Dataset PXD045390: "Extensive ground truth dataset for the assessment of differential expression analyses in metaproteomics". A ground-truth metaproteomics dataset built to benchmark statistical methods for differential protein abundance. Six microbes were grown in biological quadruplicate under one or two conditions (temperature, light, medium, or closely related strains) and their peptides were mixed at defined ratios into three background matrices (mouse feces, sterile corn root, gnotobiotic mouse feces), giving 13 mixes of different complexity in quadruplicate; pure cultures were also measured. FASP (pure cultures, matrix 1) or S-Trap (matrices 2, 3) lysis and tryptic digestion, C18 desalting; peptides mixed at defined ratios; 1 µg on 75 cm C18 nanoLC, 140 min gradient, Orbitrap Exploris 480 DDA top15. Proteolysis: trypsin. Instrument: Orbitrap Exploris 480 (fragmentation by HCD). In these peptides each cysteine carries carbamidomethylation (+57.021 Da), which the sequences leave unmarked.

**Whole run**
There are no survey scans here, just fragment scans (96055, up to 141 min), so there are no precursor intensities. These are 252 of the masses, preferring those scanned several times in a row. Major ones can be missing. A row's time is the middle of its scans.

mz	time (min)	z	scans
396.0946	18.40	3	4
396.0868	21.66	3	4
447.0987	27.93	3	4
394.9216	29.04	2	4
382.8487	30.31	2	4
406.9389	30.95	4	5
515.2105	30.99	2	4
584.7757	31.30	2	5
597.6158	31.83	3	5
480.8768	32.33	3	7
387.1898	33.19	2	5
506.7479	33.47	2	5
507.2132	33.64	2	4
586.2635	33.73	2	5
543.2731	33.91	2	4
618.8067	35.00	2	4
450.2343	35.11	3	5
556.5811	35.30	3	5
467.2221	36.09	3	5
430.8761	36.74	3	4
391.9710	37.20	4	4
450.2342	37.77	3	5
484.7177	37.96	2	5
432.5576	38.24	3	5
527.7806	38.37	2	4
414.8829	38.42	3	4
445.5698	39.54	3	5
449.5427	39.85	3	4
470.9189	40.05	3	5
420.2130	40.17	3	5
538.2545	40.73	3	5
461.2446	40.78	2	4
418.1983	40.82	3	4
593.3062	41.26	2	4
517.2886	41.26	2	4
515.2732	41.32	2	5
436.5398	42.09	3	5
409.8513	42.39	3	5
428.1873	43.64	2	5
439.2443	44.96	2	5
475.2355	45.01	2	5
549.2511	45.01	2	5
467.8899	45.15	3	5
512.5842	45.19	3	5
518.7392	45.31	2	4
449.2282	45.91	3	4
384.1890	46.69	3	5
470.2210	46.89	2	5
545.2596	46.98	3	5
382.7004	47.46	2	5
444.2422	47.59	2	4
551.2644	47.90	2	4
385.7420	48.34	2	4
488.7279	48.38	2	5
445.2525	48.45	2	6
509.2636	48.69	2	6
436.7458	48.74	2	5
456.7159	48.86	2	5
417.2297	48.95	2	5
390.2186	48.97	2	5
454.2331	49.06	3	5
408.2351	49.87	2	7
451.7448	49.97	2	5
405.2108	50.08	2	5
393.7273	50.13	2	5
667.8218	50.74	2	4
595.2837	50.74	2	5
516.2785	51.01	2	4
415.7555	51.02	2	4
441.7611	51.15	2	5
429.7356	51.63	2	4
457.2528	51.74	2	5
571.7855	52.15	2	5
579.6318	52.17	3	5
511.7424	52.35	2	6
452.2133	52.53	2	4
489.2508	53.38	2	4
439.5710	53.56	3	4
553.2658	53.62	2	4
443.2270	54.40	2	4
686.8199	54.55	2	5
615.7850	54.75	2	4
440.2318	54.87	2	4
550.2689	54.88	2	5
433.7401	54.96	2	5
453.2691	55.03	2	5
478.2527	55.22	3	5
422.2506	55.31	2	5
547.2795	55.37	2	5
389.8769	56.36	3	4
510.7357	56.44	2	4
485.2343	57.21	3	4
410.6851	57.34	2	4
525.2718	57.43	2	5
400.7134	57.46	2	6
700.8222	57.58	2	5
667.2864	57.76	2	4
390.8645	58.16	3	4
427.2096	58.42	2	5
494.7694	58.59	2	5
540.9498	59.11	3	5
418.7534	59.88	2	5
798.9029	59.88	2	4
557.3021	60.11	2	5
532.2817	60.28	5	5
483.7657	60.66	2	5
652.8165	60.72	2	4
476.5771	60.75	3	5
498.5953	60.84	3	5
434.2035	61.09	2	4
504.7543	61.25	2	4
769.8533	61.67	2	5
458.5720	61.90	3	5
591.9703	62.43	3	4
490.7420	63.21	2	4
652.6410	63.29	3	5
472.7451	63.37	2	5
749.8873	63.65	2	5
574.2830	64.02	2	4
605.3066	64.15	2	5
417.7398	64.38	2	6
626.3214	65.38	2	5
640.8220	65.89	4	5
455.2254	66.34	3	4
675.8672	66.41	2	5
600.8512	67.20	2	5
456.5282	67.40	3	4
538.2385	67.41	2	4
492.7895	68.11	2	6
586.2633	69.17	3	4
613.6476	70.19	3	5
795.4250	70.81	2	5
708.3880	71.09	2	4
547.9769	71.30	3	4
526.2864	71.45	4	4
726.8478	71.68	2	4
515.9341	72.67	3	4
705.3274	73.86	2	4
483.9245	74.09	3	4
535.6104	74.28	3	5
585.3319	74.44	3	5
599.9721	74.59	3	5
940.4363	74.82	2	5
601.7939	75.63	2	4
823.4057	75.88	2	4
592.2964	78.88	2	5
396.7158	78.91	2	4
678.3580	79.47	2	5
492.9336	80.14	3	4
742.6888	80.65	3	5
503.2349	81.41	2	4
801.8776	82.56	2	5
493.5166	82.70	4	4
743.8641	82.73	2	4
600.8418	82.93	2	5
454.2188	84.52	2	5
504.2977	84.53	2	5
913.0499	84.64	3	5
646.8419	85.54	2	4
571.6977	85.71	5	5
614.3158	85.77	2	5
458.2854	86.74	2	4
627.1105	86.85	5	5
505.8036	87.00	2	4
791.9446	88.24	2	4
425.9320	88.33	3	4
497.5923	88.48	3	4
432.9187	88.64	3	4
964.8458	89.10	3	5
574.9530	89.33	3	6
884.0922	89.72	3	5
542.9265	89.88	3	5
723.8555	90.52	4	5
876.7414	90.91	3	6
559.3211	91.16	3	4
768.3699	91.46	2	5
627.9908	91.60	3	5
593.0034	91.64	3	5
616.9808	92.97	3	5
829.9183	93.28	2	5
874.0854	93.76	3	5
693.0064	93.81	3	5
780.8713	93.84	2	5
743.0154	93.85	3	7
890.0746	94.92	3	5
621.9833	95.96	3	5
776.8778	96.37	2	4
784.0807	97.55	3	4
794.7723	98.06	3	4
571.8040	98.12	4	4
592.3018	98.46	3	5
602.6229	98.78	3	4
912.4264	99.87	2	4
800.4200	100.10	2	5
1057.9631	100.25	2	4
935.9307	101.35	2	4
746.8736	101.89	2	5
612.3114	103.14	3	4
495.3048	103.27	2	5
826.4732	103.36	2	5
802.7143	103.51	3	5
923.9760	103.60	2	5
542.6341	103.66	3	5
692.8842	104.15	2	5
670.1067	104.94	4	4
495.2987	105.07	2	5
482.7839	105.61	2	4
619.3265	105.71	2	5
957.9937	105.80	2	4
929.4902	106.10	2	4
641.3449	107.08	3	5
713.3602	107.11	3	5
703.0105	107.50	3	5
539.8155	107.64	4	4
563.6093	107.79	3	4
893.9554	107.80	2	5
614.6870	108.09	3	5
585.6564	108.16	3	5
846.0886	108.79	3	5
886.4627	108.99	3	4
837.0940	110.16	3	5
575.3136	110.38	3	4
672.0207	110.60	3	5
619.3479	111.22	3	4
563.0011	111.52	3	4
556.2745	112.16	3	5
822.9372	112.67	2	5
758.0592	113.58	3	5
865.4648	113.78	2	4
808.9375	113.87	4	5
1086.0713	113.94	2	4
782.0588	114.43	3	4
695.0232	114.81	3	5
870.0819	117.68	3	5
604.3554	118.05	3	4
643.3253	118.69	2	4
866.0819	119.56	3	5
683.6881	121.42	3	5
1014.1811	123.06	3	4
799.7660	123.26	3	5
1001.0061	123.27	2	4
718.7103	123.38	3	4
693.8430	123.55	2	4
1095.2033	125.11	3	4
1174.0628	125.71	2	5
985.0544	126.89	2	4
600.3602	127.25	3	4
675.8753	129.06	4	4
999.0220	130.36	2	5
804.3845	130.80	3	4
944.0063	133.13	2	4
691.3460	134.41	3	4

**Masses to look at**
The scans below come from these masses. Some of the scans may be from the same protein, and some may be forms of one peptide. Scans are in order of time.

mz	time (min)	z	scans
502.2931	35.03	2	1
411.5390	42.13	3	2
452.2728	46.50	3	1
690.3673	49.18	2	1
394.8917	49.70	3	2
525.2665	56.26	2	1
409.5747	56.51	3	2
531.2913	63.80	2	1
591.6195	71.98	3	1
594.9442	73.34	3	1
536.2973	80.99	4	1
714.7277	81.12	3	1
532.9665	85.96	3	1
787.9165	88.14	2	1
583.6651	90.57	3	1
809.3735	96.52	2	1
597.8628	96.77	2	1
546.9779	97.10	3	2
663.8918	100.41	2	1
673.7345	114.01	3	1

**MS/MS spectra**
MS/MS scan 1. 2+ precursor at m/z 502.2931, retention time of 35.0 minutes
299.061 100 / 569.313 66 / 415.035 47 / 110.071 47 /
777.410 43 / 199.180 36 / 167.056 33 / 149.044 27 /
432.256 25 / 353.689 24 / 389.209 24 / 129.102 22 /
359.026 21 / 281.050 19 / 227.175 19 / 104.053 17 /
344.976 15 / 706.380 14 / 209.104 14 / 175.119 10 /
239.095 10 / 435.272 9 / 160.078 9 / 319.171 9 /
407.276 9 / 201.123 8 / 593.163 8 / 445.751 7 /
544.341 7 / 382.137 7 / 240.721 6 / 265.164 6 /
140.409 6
Peak labels:
175.12	y1
319.17	y3
432.26	y4
569.31	y5
706.38	y6
353.69	y6^2+
777.41	y7
389.21	y7^2+
445.75	y8^2+
227.18	b2
435.27	b4
199.18	a2
407.28	a4
201.12	LS internal
209.10	AH internal
110.07	H immonium
Interpretation: LIAHHLSGR
Assignment confidence: secure, 99%
Next best: -

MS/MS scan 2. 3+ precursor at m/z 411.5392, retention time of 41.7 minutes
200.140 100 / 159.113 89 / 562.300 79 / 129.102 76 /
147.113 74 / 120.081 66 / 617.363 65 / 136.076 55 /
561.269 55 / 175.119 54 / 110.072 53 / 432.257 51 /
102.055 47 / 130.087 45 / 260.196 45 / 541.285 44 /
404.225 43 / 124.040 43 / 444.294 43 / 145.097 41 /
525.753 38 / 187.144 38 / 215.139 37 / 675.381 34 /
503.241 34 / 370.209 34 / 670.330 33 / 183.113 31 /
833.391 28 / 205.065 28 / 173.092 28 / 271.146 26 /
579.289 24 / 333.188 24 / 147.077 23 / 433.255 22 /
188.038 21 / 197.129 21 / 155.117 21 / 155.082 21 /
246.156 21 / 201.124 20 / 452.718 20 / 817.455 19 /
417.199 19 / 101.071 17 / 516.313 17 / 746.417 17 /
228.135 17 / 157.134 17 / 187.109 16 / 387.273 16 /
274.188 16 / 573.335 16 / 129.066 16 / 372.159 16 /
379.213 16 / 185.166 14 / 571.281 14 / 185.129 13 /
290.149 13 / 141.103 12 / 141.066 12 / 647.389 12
Peak labels:
175.12	y1
333.19	y3
404.23	y4
541.29	y5
271.15	y5^2+
670.33	y6
833.39	y7
417.20	y7^2+
452.72	y8^2+
503.24	y9^2+
228.14	b2
200.14	a2
102.06	E immonium
110.07	H immonium
136.08	Y immonium
Interpretation: NLTAYEHAASR
Assignment confidence: secure, 99%
Next best: -

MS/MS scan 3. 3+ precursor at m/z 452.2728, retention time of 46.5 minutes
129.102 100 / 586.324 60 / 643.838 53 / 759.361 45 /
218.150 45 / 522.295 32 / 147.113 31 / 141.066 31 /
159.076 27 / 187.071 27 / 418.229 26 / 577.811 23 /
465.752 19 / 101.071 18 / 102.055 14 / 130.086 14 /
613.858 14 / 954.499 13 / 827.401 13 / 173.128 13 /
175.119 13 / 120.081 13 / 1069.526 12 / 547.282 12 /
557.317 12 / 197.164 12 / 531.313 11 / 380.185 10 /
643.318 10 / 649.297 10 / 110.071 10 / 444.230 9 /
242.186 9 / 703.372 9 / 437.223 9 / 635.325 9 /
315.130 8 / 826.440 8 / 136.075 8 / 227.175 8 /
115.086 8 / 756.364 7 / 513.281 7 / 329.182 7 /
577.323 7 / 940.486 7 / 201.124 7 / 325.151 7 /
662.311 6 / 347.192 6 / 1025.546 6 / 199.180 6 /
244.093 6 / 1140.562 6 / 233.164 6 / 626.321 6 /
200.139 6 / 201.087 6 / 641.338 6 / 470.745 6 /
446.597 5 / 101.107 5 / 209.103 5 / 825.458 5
Peak labels:
175.12	y1
547.28	y5
662.31	y6
759.36	y7
380.19	y7^2+
444.23	y8^2+
557.32	y10^2+
613.86	y11^2+
242.19	b2
101.11	a1
446.60	prec-NH3^3+
Interpretation: KILLKPDGTVDR
Assignment confidence: probable, 90%
Next best: -
Apparently also in the isolation window: ADQIRNELAEAK/3 at m/z 453.24, with y1 147.11, b2 187.07, y2 218.15, b3 315.13, y3 347.19, y4 418.23, y5 531.31, b7 827.40, b8 940.49, b10 1140.56

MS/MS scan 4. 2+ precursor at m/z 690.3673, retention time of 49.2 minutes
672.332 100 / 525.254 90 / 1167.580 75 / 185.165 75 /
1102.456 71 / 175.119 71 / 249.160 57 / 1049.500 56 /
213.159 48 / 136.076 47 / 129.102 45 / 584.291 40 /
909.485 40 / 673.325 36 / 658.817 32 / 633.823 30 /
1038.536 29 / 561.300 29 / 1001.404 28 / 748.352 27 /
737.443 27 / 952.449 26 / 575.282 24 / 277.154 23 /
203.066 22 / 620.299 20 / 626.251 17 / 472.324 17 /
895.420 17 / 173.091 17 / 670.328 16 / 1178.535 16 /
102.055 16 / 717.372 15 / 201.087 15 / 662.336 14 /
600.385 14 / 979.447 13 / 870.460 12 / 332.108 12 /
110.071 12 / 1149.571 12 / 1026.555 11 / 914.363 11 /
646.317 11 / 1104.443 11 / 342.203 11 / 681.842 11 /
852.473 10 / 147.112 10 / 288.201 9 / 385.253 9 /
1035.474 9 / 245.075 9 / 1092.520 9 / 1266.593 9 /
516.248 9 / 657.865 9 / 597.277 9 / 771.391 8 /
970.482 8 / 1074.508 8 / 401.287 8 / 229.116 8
Peak labels:
175.12	y1
288.20	y2
401.29	y3
472.32	y4
600.39	y5
737.44	y6
852.47	y7
909.49	y8
1038.54	y9
1167.58	y10
584.29	y10^2+
633.82	y11^2+
213.16	b2
342.20	b3
979.45	b9
1092.52	b10
1149.57	y10-H2O
575.28	y10-H2O^2+
1074.51	b10-H2O
185.17	a2
681.84	prec-NH3^2+
102.06	E immonium
110.07	H immonium
Interpretation: IVEEGDHQALIR
Assignment confidence: secure, 99%
Next best: -
Apparently also in the isolation window: SDEPGFQTDQTR/2 at m/z 690.81, with b2 203.07, b3 332.11, y5 620.30, y7 895.42, y8 952.45, y9 1049.50, y10 1178.54

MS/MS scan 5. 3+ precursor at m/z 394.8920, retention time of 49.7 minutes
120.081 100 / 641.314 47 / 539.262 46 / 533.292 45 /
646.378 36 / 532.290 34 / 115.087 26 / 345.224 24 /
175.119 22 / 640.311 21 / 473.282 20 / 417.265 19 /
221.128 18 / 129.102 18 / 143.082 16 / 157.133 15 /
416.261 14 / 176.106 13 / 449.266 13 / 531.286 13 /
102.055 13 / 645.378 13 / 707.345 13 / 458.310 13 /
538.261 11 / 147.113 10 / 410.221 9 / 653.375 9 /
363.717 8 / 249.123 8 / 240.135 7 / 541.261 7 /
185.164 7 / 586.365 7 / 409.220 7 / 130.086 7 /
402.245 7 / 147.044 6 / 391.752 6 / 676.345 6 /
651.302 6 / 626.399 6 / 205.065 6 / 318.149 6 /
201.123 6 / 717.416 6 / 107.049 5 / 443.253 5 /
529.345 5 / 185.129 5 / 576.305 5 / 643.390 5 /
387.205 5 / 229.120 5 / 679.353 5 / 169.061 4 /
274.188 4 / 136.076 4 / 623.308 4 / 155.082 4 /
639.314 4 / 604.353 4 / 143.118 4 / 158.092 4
Peak labels:
175.12	y1
274.19	y2
345.22	y3
458.31	y4
529.35	y5
626.40	y6
391.75	y7^2+
449.27	y8^2+
158.09	y1-NH3
169.06	b2-H2O
539.26	b5-H2O
707.35	b7-H2O
102.06	a1
Interpretation: EGVDRPALAVR
Assignment confidence: secure, 99%
Next best: -
Apparently also in the isolation window: M[Oxidation]GLALNR/2 at m/z 395.72, with b2 205.07, b3 318.15, y3 402.25, y4 473.28, y5 586.37, y6 643.39

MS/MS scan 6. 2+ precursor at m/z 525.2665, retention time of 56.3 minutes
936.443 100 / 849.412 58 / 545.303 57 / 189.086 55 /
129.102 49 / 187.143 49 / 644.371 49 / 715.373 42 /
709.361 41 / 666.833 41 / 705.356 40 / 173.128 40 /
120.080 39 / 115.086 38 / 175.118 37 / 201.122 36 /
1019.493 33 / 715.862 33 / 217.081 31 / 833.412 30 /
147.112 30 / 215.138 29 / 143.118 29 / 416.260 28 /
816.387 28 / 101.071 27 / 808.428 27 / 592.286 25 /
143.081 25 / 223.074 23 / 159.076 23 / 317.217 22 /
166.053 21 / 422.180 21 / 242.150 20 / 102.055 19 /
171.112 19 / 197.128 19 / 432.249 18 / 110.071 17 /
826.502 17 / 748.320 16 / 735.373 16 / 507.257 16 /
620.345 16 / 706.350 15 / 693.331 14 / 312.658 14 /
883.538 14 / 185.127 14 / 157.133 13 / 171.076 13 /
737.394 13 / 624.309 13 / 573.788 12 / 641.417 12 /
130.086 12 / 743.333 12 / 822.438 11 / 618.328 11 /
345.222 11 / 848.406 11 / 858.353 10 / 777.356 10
Peak labels:
147.11	y1
507.26	y4
620.35	y5
735.37	y6
849.41	y7
936.44	y8
201.12	b2
129.10	y1-H2O
130.09	y1-NH3
173.13	a2
Interpretation: ISNDLCSLK
Assignment confidence: secure, 99%
Next best: -
Apparently also in the isolation window: VANSDEGNAAVEAAVR/3 at m/z 524.92, with b2 171.11, y1 175.12, y3 345.22, y4 416.26, y5 545.30, y6 644.37, b9 858.35

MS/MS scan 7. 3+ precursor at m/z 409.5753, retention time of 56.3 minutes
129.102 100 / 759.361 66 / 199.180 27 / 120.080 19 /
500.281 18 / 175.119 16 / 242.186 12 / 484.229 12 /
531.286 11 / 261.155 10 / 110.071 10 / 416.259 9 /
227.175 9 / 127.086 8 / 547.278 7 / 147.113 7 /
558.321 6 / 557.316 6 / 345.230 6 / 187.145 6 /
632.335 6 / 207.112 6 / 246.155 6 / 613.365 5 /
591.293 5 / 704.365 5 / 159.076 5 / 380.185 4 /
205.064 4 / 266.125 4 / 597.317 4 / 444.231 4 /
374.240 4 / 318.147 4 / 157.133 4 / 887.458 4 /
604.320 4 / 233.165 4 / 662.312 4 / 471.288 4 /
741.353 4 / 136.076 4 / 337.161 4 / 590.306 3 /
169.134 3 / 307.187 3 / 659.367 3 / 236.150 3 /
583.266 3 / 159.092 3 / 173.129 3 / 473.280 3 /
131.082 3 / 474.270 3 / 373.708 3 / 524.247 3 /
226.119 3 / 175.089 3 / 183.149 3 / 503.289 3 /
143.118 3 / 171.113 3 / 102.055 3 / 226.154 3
Against scan 3, this peptide measures about 128.09 Da lighter. The peaks in common include that scan's y1, y5, y6, y7, y7^2+, y8^2+ and y10^2+.
Peak labels:
175.12	y1
547.28	y5
662.31	y6
759.36	y7
380.19	y7^2+
887.46	y8
444.23	y8^2+
557.32	y10^2+
227.18	b2
741.35	y7-H2O
199.18	a2
Interpretation: ILLKPDGTVDR
Assignment confidence: secure, 99%
Next best: -
Apparently also in the isolation window: HQAFLTDAVAR/3 at m/z 410.22, with y2 246.16, b2 266.13, b3 337.16, y4 416.26, b4 484.23, y5 531.29, b5 597.32, y6 632.34

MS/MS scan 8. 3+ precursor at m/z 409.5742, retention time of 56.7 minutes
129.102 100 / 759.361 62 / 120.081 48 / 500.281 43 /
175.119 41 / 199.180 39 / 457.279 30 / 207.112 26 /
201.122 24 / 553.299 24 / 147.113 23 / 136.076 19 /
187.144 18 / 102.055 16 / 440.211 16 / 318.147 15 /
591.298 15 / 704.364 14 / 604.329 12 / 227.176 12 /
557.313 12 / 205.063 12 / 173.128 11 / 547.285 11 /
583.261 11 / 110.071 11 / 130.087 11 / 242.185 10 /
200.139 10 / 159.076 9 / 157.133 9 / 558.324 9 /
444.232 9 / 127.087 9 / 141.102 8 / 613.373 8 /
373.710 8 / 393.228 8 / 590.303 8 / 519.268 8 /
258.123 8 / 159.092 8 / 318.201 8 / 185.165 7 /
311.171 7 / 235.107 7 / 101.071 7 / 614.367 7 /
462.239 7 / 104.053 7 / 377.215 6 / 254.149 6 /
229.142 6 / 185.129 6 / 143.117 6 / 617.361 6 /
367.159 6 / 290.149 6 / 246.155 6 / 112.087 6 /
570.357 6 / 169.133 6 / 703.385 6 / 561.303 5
Same precursor as scan 7 and at about the same time. The peaks in common include scan 7's b2, y1, y5, y7, y8^2+ and y10^2+.
Peak labels:
175.12	y1
290.15	y2
547.29	y5
759.36	y7
444.23	y8^2+
557.31	y10^2+
227.18	b2
199.18	a2
112.09	R-NH3 immonium
Interpretation: ILLKPDGTVDR
Assignment confidence: secure, 99%
Next best: -

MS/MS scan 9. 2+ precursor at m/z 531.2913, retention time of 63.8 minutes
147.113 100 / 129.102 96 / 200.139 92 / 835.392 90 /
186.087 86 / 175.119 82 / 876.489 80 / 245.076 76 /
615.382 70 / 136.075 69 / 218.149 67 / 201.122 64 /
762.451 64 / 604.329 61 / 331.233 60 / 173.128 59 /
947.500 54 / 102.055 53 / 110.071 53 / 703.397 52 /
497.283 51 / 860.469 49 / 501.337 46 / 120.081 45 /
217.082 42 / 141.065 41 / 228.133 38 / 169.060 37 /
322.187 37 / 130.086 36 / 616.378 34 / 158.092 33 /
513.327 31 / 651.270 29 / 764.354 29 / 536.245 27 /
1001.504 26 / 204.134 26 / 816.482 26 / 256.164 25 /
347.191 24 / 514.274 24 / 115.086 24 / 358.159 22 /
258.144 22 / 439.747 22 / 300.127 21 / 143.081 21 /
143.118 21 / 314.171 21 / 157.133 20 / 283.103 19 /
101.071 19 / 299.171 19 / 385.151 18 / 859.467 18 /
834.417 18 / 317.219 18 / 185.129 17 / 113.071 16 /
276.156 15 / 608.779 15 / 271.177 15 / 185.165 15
Peak labels:
147.11	y1
218.15	y2
331.23	y3
501.34	y5
615.38	y6
762.45	y7
876.49	y8
186.09	b2
300.13	b3
129.10	y1-H2O
130.09	y1-NH3
200.14	y2-H2O
201.12	y2-NH3
859.47	y8-NH3
169.06	b2-NH3
283.10	b3-NH3
158.09	a2
120.08	F immonium
Interpretation: ANNFNGILAK
Assignment confidence: secure, 99%
Next best: -

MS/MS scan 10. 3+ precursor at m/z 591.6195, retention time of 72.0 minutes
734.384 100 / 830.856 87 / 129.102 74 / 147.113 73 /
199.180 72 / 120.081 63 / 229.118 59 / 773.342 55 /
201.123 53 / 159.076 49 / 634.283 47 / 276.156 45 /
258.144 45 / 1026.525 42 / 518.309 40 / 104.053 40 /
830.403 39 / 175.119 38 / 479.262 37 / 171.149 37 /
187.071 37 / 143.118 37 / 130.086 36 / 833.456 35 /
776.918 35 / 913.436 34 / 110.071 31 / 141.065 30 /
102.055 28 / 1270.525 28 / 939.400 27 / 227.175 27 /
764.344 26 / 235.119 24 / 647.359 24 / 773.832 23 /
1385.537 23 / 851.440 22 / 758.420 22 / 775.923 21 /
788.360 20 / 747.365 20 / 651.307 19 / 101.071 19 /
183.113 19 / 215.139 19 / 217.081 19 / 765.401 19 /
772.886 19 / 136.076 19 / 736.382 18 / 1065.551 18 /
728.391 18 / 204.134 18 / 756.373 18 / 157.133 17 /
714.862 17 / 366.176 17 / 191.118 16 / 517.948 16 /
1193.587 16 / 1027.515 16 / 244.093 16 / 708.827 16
Peak labels:
175.12	y1
518.31	y4
647.36	y5
734.38	y6
833.46	y7
1065.55	y9
1193.59	y10
187.07	b2
244.09	b3
939.40	b9
756.37	y13-NH3^2+
159.08	a2
101.07	Q immonium
102.06	E immonium
104.05	M immonium
110.07	H immonium
Interpretation: ADGTPHQTMVSEMVLR via the M+1 peak
Assignment confidence: secure, 99%
Next best: -

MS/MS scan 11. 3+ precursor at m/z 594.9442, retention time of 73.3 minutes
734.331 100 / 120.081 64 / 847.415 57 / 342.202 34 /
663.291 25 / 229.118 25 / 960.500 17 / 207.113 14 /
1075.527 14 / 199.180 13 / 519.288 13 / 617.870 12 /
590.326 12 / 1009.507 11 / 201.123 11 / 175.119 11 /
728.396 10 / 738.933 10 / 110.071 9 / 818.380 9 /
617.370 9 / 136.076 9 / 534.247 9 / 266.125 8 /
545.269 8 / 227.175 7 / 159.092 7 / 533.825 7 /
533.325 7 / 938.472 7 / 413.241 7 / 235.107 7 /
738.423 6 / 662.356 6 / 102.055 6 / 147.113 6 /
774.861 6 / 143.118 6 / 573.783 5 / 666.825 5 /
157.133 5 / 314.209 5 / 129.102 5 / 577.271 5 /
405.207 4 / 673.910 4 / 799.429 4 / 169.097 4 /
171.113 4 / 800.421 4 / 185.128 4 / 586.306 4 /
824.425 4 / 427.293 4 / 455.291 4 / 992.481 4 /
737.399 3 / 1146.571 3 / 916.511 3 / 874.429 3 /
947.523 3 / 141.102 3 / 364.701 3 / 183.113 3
Peak labels:
175.12	y1
519.29	y5
590.33	y6
737.40	y7
824.43	y8
938.47	y9
1009.51	y10
1146.57	y11
573.78	y11^2+
666.83	y12^2+
774.86	y14^2+
818.38	y15^2+
235.11	b2
992.48	y10-NH3
207.11	a2
110.07	H immonium
120.08	F immonium
159.09	W immonium
Interpretation: FSTDWHANSFAGSTVR
Assignment confidence: secure, 99%
Next best: -
Apparently also in the isolation window: LDIIAEETER/2 at m/z 594.81, with b2 229.12, b3 342.20, y3 405.21, y5 663.29, y6 734.33, y7 847.42, y8 960.50, y9 1075.53

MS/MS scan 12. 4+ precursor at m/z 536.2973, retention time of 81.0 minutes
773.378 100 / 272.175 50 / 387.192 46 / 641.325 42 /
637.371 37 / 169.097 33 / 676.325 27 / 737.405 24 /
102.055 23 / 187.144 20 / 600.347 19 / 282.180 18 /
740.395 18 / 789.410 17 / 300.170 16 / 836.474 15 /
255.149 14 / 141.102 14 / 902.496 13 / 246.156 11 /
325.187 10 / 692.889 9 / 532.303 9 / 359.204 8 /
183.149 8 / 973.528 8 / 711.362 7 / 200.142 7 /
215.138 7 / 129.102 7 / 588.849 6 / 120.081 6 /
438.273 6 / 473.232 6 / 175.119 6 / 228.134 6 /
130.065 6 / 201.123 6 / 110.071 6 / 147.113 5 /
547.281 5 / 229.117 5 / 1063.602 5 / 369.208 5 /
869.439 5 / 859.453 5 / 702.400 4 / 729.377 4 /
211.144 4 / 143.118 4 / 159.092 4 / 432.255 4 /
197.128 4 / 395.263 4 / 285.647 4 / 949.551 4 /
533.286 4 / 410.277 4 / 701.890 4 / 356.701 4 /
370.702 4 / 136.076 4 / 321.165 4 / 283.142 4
Peak labels:
175.12	y1
359.20	y3
600.35	y6
737.41	y7
369.21	y7^2+
836.47	y8
949.55	y9
1063.60	y10
532.30	y10^2+
588.85	y11^2+
637.37	y12^2+
701.89	y13^2+
473.23	b5
285.65	b6^2+
641.33	b7
321.17	b7^2+
740.40	b8
370.70	b8^2+
869.44	b9
228.13	y4-NH3^2+
692.89	y13-H2O^2+
282.18	ALP internal
325.19	PLN internal
438.27	PLNI internal
102.06	E immonium
110.07	H immonium
Interpretation: TGKDAPAVEPLNIVHGALPSR
Assignment confidence: secure, 98%
Next best: -
Apparently also in the isolation window: WLPEDLGSR/2 at m/z 536.77, with b2 300.17, y4 432.26, y5 547.28, y6 676.33, y7 773.38

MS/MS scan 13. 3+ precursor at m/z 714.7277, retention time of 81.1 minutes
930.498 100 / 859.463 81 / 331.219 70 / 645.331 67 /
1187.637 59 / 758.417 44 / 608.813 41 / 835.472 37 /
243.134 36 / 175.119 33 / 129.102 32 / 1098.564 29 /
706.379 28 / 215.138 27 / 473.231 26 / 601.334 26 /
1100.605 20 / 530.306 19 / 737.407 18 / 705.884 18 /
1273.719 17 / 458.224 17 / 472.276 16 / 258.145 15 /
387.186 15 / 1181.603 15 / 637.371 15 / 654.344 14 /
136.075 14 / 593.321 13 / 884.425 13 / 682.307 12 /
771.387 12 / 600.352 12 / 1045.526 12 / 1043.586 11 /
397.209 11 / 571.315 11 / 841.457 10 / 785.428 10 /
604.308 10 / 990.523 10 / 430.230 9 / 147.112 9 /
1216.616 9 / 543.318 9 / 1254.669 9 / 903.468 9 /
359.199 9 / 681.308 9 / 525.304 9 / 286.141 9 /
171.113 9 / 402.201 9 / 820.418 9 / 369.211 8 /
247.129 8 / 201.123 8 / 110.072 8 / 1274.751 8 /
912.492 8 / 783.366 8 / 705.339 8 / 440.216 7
Same neutral mass as scan 12, at another charge and at about the same time. Shared peaks include scan 12's b5, y1, y3, y6, y7, y7^2+ and y12^2+.
Peak labels:
175.12	y1
359.20	y3
543.32	y5
600.35	y6
737.41	y7
369.21	y7^2+
1273.72	y12
637.37	y12^2+
835.47	y16^2+
402.20	b4
473.23	b5
645.33	b13-NH3^2+
397.21	PAVE internal
110.07	H immonium
Interpretation: TGKDAPAVEPLNIVHGALPSR
Assignment confidence: probable, 90%
Next best: -

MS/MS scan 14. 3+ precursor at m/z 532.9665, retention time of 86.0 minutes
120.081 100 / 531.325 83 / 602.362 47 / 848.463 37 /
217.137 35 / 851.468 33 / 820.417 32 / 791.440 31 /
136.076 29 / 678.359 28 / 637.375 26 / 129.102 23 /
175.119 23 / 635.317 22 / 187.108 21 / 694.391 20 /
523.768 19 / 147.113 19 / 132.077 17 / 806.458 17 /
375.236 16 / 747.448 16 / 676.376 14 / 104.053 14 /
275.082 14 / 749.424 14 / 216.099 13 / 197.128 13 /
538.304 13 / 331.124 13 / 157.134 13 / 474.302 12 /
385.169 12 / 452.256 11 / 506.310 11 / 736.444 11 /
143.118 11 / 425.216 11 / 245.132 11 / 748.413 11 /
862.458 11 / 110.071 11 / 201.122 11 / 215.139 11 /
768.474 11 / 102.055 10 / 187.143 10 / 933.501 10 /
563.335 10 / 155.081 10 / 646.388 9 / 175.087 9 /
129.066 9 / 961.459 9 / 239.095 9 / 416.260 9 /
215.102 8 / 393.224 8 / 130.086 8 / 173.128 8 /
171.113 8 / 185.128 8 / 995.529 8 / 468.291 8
Peak labels:
175.12	y1
375.24	y3
474.30	y4
531.33	y5
602.36	y6
749.42	y7
806.46	y8
452.26	y9^2+
185.13	b2
393.22	b4
506.31	b5
694.39	b7
791.44	b8
848.46	b9
995.53	b10
676.38	b7-H2O
157.13	a2
129.07	AG internal
155.08	PG internal
173.13	LS-CO internal
187.11	VS internal
201.12	LS internal
110.07	H immonium
120.08	F immonium
Interpretation: ALAHLSTPGFAGVSLR
Assignment confidence: secure, 99%
Next best: -
Apparently also in the isolation window: TNDVVLFMK/2 at m/z 533.78, with y1 147.11, b2 216.10, b3 331.12, y4 538.30, y5 637.38, y6 736.44, y7 851.47

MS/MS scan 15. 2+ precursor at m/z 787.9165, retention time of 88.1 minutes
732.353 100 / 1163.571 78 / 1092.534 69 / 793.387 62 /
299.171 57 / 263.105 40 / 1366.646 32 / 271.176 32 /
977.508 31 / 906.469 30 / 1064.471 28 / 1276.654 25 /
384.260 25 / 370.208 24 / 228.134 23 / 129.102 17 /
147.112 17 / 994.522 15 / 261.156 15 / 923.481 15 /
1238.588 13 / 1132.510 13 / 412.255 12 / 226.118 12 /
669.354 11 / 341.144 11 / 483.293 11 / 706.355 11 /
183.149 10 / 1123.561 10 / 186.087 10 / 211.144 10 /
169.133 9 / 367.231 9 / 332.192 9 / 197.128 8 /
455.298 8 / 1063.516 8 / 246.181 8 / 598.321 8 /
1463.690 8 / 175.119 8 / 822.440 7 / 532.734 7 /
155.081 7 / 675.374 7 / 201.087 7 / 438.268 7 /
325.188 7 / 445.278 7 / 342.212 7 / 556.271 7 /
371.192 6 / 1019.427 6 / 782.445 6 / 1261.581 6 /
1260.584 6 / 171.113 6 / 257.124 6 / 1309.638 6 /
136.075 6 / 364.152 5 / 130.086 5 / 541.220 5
Peak labels:
147.11	y1
246.18	y2
706.36	y6
793.39	y7
906.47	y8
977.51	y9
1092.53	y10
1163.57	y11
1276.65	y12
171.11	b2
228.13	b3
299.17	b4
412.26	b5
483.29	b6
598.32	b7
669.35	b8
782.45	b9
129.10	y1-H2O
130.09	y1-NH3
271.18	a4
384.26	a5
455.30	a6
186.09	GGA internal
371.19	ALAD internal
Interpretation: LGGALADAISCNSVVK
Assignment confidence: secure, 99%
Next best: -
Apparently also in the isolation window: IPGADEATFTELANK/2 at m/z 788.90, with b2 211.14, y2 261.16, y3 332.19, y4 445.28, y7 822.44, y8 923.48, y9 994.52, y10 1123.56, b11 1132.51, y11 1238.59, y13 1366.65, y14 1463.69

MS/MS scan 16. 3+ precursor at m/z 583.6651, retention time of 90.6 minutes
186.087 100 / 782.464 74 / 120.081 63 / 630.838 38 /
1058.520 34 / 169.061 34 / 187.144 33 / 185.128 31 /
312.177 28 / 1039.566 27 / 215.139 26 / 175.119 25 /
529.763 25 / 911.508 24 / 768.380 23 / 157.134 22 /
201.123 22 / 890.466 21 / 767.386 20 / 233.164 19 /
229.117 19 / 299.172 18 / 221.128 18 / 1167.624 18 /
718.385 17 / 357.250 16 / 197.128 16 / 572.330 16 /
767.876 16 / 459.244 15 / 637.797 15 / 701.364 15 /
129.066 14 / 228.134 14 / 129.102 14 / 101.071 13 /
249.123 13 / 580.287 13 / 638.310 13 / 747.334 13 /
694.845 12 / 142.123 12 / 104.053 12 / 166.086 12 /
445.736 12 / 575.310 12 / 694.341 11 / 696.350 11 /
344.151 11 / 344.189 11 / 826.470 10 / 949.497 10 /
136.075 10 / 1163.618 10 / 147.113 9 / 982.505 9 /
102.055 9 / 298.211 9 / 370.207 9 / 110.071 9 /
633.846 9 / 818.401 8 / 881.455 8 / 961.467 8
Peak labels:
175.12	y1
312.18	y2
459.24	y3
572.33	y4
782.46	y6
911.51	y7
1039.57	y8
1167.62	y9
633.85	y10^2+
186.09	b2
299.17	b3
370.21	b4
575.31	y9-H2O^2+
169.06	b2-NH3
298.21	IAI internal
101.07	Q immonium
102.06	E immonium
110.07	H immonium
120.08	F immonium
Interpretation: GQIAIVQQEPILFHR
Assignment confidence: secure, 99%
Next best: -
Apparently also in the isolation window: ITFIDTPGHAAFTAMR/3 at m/z 583.63, with b2 215.14, y6 696.35, y7 767.39, y9 961.47, y10 1058.52

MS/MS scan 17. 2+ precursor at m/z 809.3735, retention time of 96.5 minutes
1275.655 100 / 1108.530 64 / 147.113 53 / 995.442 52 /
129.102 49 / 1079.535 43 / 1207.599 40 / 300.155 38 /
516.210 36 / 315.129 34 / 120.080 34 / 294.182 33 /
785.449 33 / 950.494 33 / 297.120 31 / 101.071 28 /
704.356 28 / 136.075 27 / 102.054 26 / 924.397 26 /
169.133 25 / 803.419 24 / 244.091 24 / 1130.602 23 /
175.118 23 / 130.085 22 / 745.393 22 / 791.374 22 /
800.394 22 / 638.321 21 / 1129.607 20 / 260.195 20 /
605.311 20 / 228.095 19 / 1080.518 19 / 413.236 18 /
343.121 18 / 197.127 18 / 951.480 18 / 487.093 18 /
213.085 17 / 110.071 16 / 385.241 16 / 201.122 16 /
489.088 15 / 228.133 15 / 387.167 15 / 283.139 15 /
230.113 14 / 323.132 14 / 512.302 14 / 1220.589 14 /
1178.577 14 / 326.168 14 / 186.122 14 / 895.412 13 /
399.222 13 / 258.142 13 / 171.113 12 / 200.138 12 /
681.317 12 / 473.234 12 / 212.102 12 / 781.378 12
Peak labels: -
Interpretation: unknown

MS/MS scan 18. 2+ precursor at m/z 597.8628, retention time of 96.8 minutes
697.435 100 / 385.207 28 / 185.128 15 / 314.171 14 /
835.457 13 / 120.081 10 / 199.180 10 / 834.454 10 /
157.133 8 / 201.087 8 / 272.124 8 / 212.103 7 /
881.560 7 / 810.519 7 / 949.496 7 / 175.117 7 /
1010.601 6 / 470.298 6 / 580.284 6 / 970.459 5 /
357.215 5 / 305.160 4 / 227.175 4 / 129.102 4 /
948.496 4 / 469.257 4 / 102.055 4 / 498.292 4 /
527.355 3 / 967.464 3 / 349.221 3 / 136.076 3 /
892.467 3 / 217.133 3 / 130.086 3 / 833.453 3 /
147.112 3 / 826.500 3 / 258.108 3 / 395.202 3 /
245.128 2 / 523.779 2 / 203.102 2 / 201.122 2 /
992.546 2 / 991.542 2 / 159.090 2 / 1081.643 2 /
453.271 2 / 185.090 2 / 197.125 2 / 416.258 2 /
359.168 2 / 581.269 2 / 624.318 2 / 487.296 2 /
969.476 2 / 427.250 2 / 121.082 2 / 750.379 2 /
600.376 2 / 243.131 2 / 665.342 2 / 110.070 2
Peak labels:
175.12	y1
416.26	y4
487.30	y5
600.38	y6
697.44	y7
349.22	y7^2+
810.52	y8
881.56	y9
1010.60	y10
1081.64	y11
185.13	b2
314.17	b3
385.21	b4
498.29	b5
157.13	a2
357.22	a4
470.30	a5
201.09	AE internal
272.12	AEA internal
102.06	E immonium
Interpretation: LAEAIPLAGALR
Assignment confidence: secure, 99%
Next best: -

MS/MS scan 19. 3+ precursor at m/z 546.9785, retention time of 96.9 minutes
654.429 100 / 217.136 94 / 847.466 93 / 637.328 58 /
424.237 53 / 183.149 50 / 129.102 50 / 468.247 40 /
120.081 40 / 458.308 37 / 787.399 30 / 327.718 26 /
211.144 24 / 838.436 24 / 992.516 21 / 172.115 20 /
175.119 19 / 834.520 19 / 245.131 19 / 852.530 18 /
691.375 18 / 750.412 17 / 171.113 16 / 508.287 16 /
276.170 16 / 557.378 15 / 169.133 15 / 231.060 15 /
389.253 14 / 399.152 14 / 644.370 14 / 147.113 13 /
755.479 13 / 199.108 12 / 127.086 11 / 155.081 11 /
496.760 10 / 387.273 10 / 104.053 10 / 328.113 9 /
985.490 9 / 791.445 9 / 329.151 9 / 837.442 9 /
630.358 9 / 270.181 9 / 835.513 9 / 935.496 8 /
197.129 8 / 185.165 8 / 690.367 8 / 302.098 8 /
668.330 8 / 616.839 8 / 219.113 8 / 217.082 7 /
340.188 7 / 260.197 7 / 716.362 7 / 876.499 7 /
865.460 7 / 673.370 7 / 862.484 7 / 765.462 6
Peak labels:
175.12	y1
387.27	y3
458.31	y4
557.38	y5
654.43	y6
327.72	y6^2+
755.48	y7
852.53	y8
276.17	b2
389.25	b3
716.36	b6
787.40	b7
985.49	b9
834.52	y8-H2O
835.51	y8-NH3
616.84	y12-H2O^2+
673.37	y13-H2O^2+
302.10	DDA internal
328.11	PDD internal
399.15	PDDA internal
120.08	F immonium
Interpretation: FKLPDDAPTPVALVR
Assignment confidence: secure, 99%
Next best: -
Apparently also in the isolation window: MIPIEFVSR/2 at m/z 546.30, with b2 245.13, y4 508.29, y5 637.33, y6 750.41, y7 847.47

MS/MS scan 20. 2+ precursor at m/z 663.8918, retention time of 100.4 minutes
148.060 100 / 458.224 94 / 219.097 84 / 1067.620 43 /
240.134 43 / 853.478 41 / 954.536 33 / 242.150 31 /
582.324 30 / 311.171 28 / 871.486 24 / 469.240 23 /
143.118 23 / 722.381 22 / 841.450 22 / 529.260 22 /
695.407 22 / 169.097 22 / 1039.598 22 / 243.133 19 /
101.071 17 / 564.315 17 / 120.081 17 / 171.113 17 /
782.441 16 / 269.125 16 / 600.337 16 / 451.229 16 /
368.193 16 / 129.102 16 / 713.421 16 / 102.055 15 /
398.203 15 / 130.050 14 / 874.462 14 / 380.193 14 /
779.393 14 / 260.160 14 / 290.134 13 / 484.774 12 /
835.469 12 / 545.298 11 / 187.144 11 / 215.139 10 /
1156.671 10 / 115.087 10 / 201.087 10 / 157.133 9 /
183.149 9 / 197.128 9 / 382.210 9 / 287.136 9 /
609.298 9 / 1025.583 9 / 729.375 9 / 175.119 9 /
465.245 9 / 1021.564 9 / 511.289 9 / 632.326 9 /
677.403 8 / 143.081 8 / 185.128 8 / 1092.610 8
Peak labels: -
Interpretation: no reliable match
Several fragments fit a peptide of similar m/z: AGGTVTLLSAPAAAE/2 at m/z 664.86, with y1 148.06, y2 219.10, b4 287.14, y3 290.13, y5 458.22, y6 529.26, b7 600.34, b8 713.42, y8 729.38, b10 871.49

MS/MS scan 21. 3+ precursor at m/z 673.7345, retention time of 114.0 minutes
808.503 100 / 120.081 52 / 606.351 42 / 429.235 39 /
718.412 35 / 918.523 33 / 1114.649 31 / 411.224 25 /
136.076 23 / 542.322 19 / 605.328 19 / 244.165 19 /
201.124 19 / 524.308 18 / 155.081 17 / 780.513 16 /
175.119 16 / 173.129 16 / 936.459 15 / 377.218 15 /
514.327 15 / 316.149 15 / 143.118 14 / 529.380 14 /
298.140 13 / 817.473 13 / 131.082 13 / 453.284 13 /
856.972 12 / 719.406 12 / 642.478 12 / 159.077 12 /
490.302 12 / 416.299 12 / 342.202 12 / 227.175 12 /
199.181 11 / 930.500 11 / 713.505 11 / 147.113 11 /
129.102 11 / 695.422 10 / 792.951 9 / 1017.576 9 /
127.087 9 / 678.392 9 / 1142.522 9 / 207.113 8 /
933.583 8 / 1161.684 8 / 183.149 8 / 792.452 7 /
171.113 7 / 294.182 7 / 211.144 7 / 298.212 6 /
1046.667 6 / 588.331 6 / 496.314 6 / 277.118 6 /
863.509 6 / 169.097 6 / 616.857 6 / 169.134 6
Peak labels:
175.12	y1
377.22	y3
490.30	y4
605.33	y5
718.41	y6
817.47	y7
918.52	y8
1017.58	y9
1114.65	y10
606.35	y11^2+
201.12	b2
695.42	b7
808.50	b8
453.28	b9^2+
678.39	b7-NH3
863.51	b17-H2O^2+
173.13	a2
780.51	a8
294.18	PPV internal
342.20	LDI internal
429.24	TVLD internal
Interpretation: SLIRPGALPPVTVLDITTR
Assignment confidence: secure, 99%
Next best: -
Apparently also in the isolation window: ASFEDLGHDLGYALLLKR/3 at m/z 673.36, with b2 159.08, y3 416.30, y4 529.38, y6 713.51, y9 1046.67

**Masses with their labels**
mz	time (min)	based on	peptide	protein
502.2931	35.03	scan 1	LIAHHLSGR	rnr
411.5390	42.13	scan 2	NLTAYEHAASR	mcpT
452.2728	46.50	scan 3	KILLKPDGTVDR	rnr
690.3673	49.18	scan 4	IVEEGDHQALIR	Transmembrane component of ABC transporter (Q1M6X7)
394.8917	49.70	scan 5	EGVDRPALAVR	rnr
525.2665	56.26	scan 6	ISNDLCSLK	rnr
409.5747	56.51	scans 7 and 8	ILLKPDGTVDR	rnr
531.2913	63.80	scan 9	ANNFNGILAK	rnr
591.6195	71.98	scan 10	ADGTPHQTMVSEMVLR via the M+1 peak	rnr
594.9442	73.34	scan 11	FSTDWHANSFAGSTVR	Transmembrane component of ABC transporter (Q1M6X7)
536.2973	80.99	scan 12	TGKDAPAVEPLNIVHGALPSR	rnr
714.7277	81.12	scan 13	TGKDAPAVEPLNIVHGALPSR	rnr
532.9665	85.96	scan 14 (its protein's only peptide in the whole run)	ALAHLSTPGFAGVSLR	sqdC (rests on one peptide)
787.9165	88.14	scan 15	LGGALADAISCNSVVK	Transmembrane component of ABC transporter (Q1M6X7)
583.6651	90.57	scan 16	GQIAIVQQEPILFHR	Transmembrane component of ABC transporter (Q1M6X7)
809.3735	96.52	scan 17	not assigned	-
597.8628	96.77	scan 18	LAEAIPLAGALR	rnr
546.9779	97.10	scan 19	FKLPDDAPTPVALVR	mcpT
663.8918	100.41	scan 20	not assigned	-
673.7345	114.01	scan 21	SLIRPGALPPVTVLDITTR	rnr

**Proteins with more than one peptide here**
- Scans 1, 3, 5, 6, 7, 8, 9, 10, 12, 13, 18 and 21: 10 peptides of Ribonuclease R (rnr, Q1MII1, Rhizobium johnstonii). These scans cover residues 22-42, 94-112, 374-393, 471-482, 552-577, 662-670 and 738-749 of its 790 residues.
- Scans 2 and 19: 2 peptides of Probable MCP type chemoreceptor, ortholog of S. meliloti mcpT (mcpT, Q1MM56, Rhizobium johnstonii). These scans cover residues 35-45 and 615-629 of its 665 residues.
- Scans 4, 11, 15 and 16: 4 peptides of Transmembrane component of ABC transporter (pRL110060, Q1M6X7, Rhizobium johnstonii). These scans cover residues 115-130, 208-223, 424-438 and 562-573 of its 596 residues.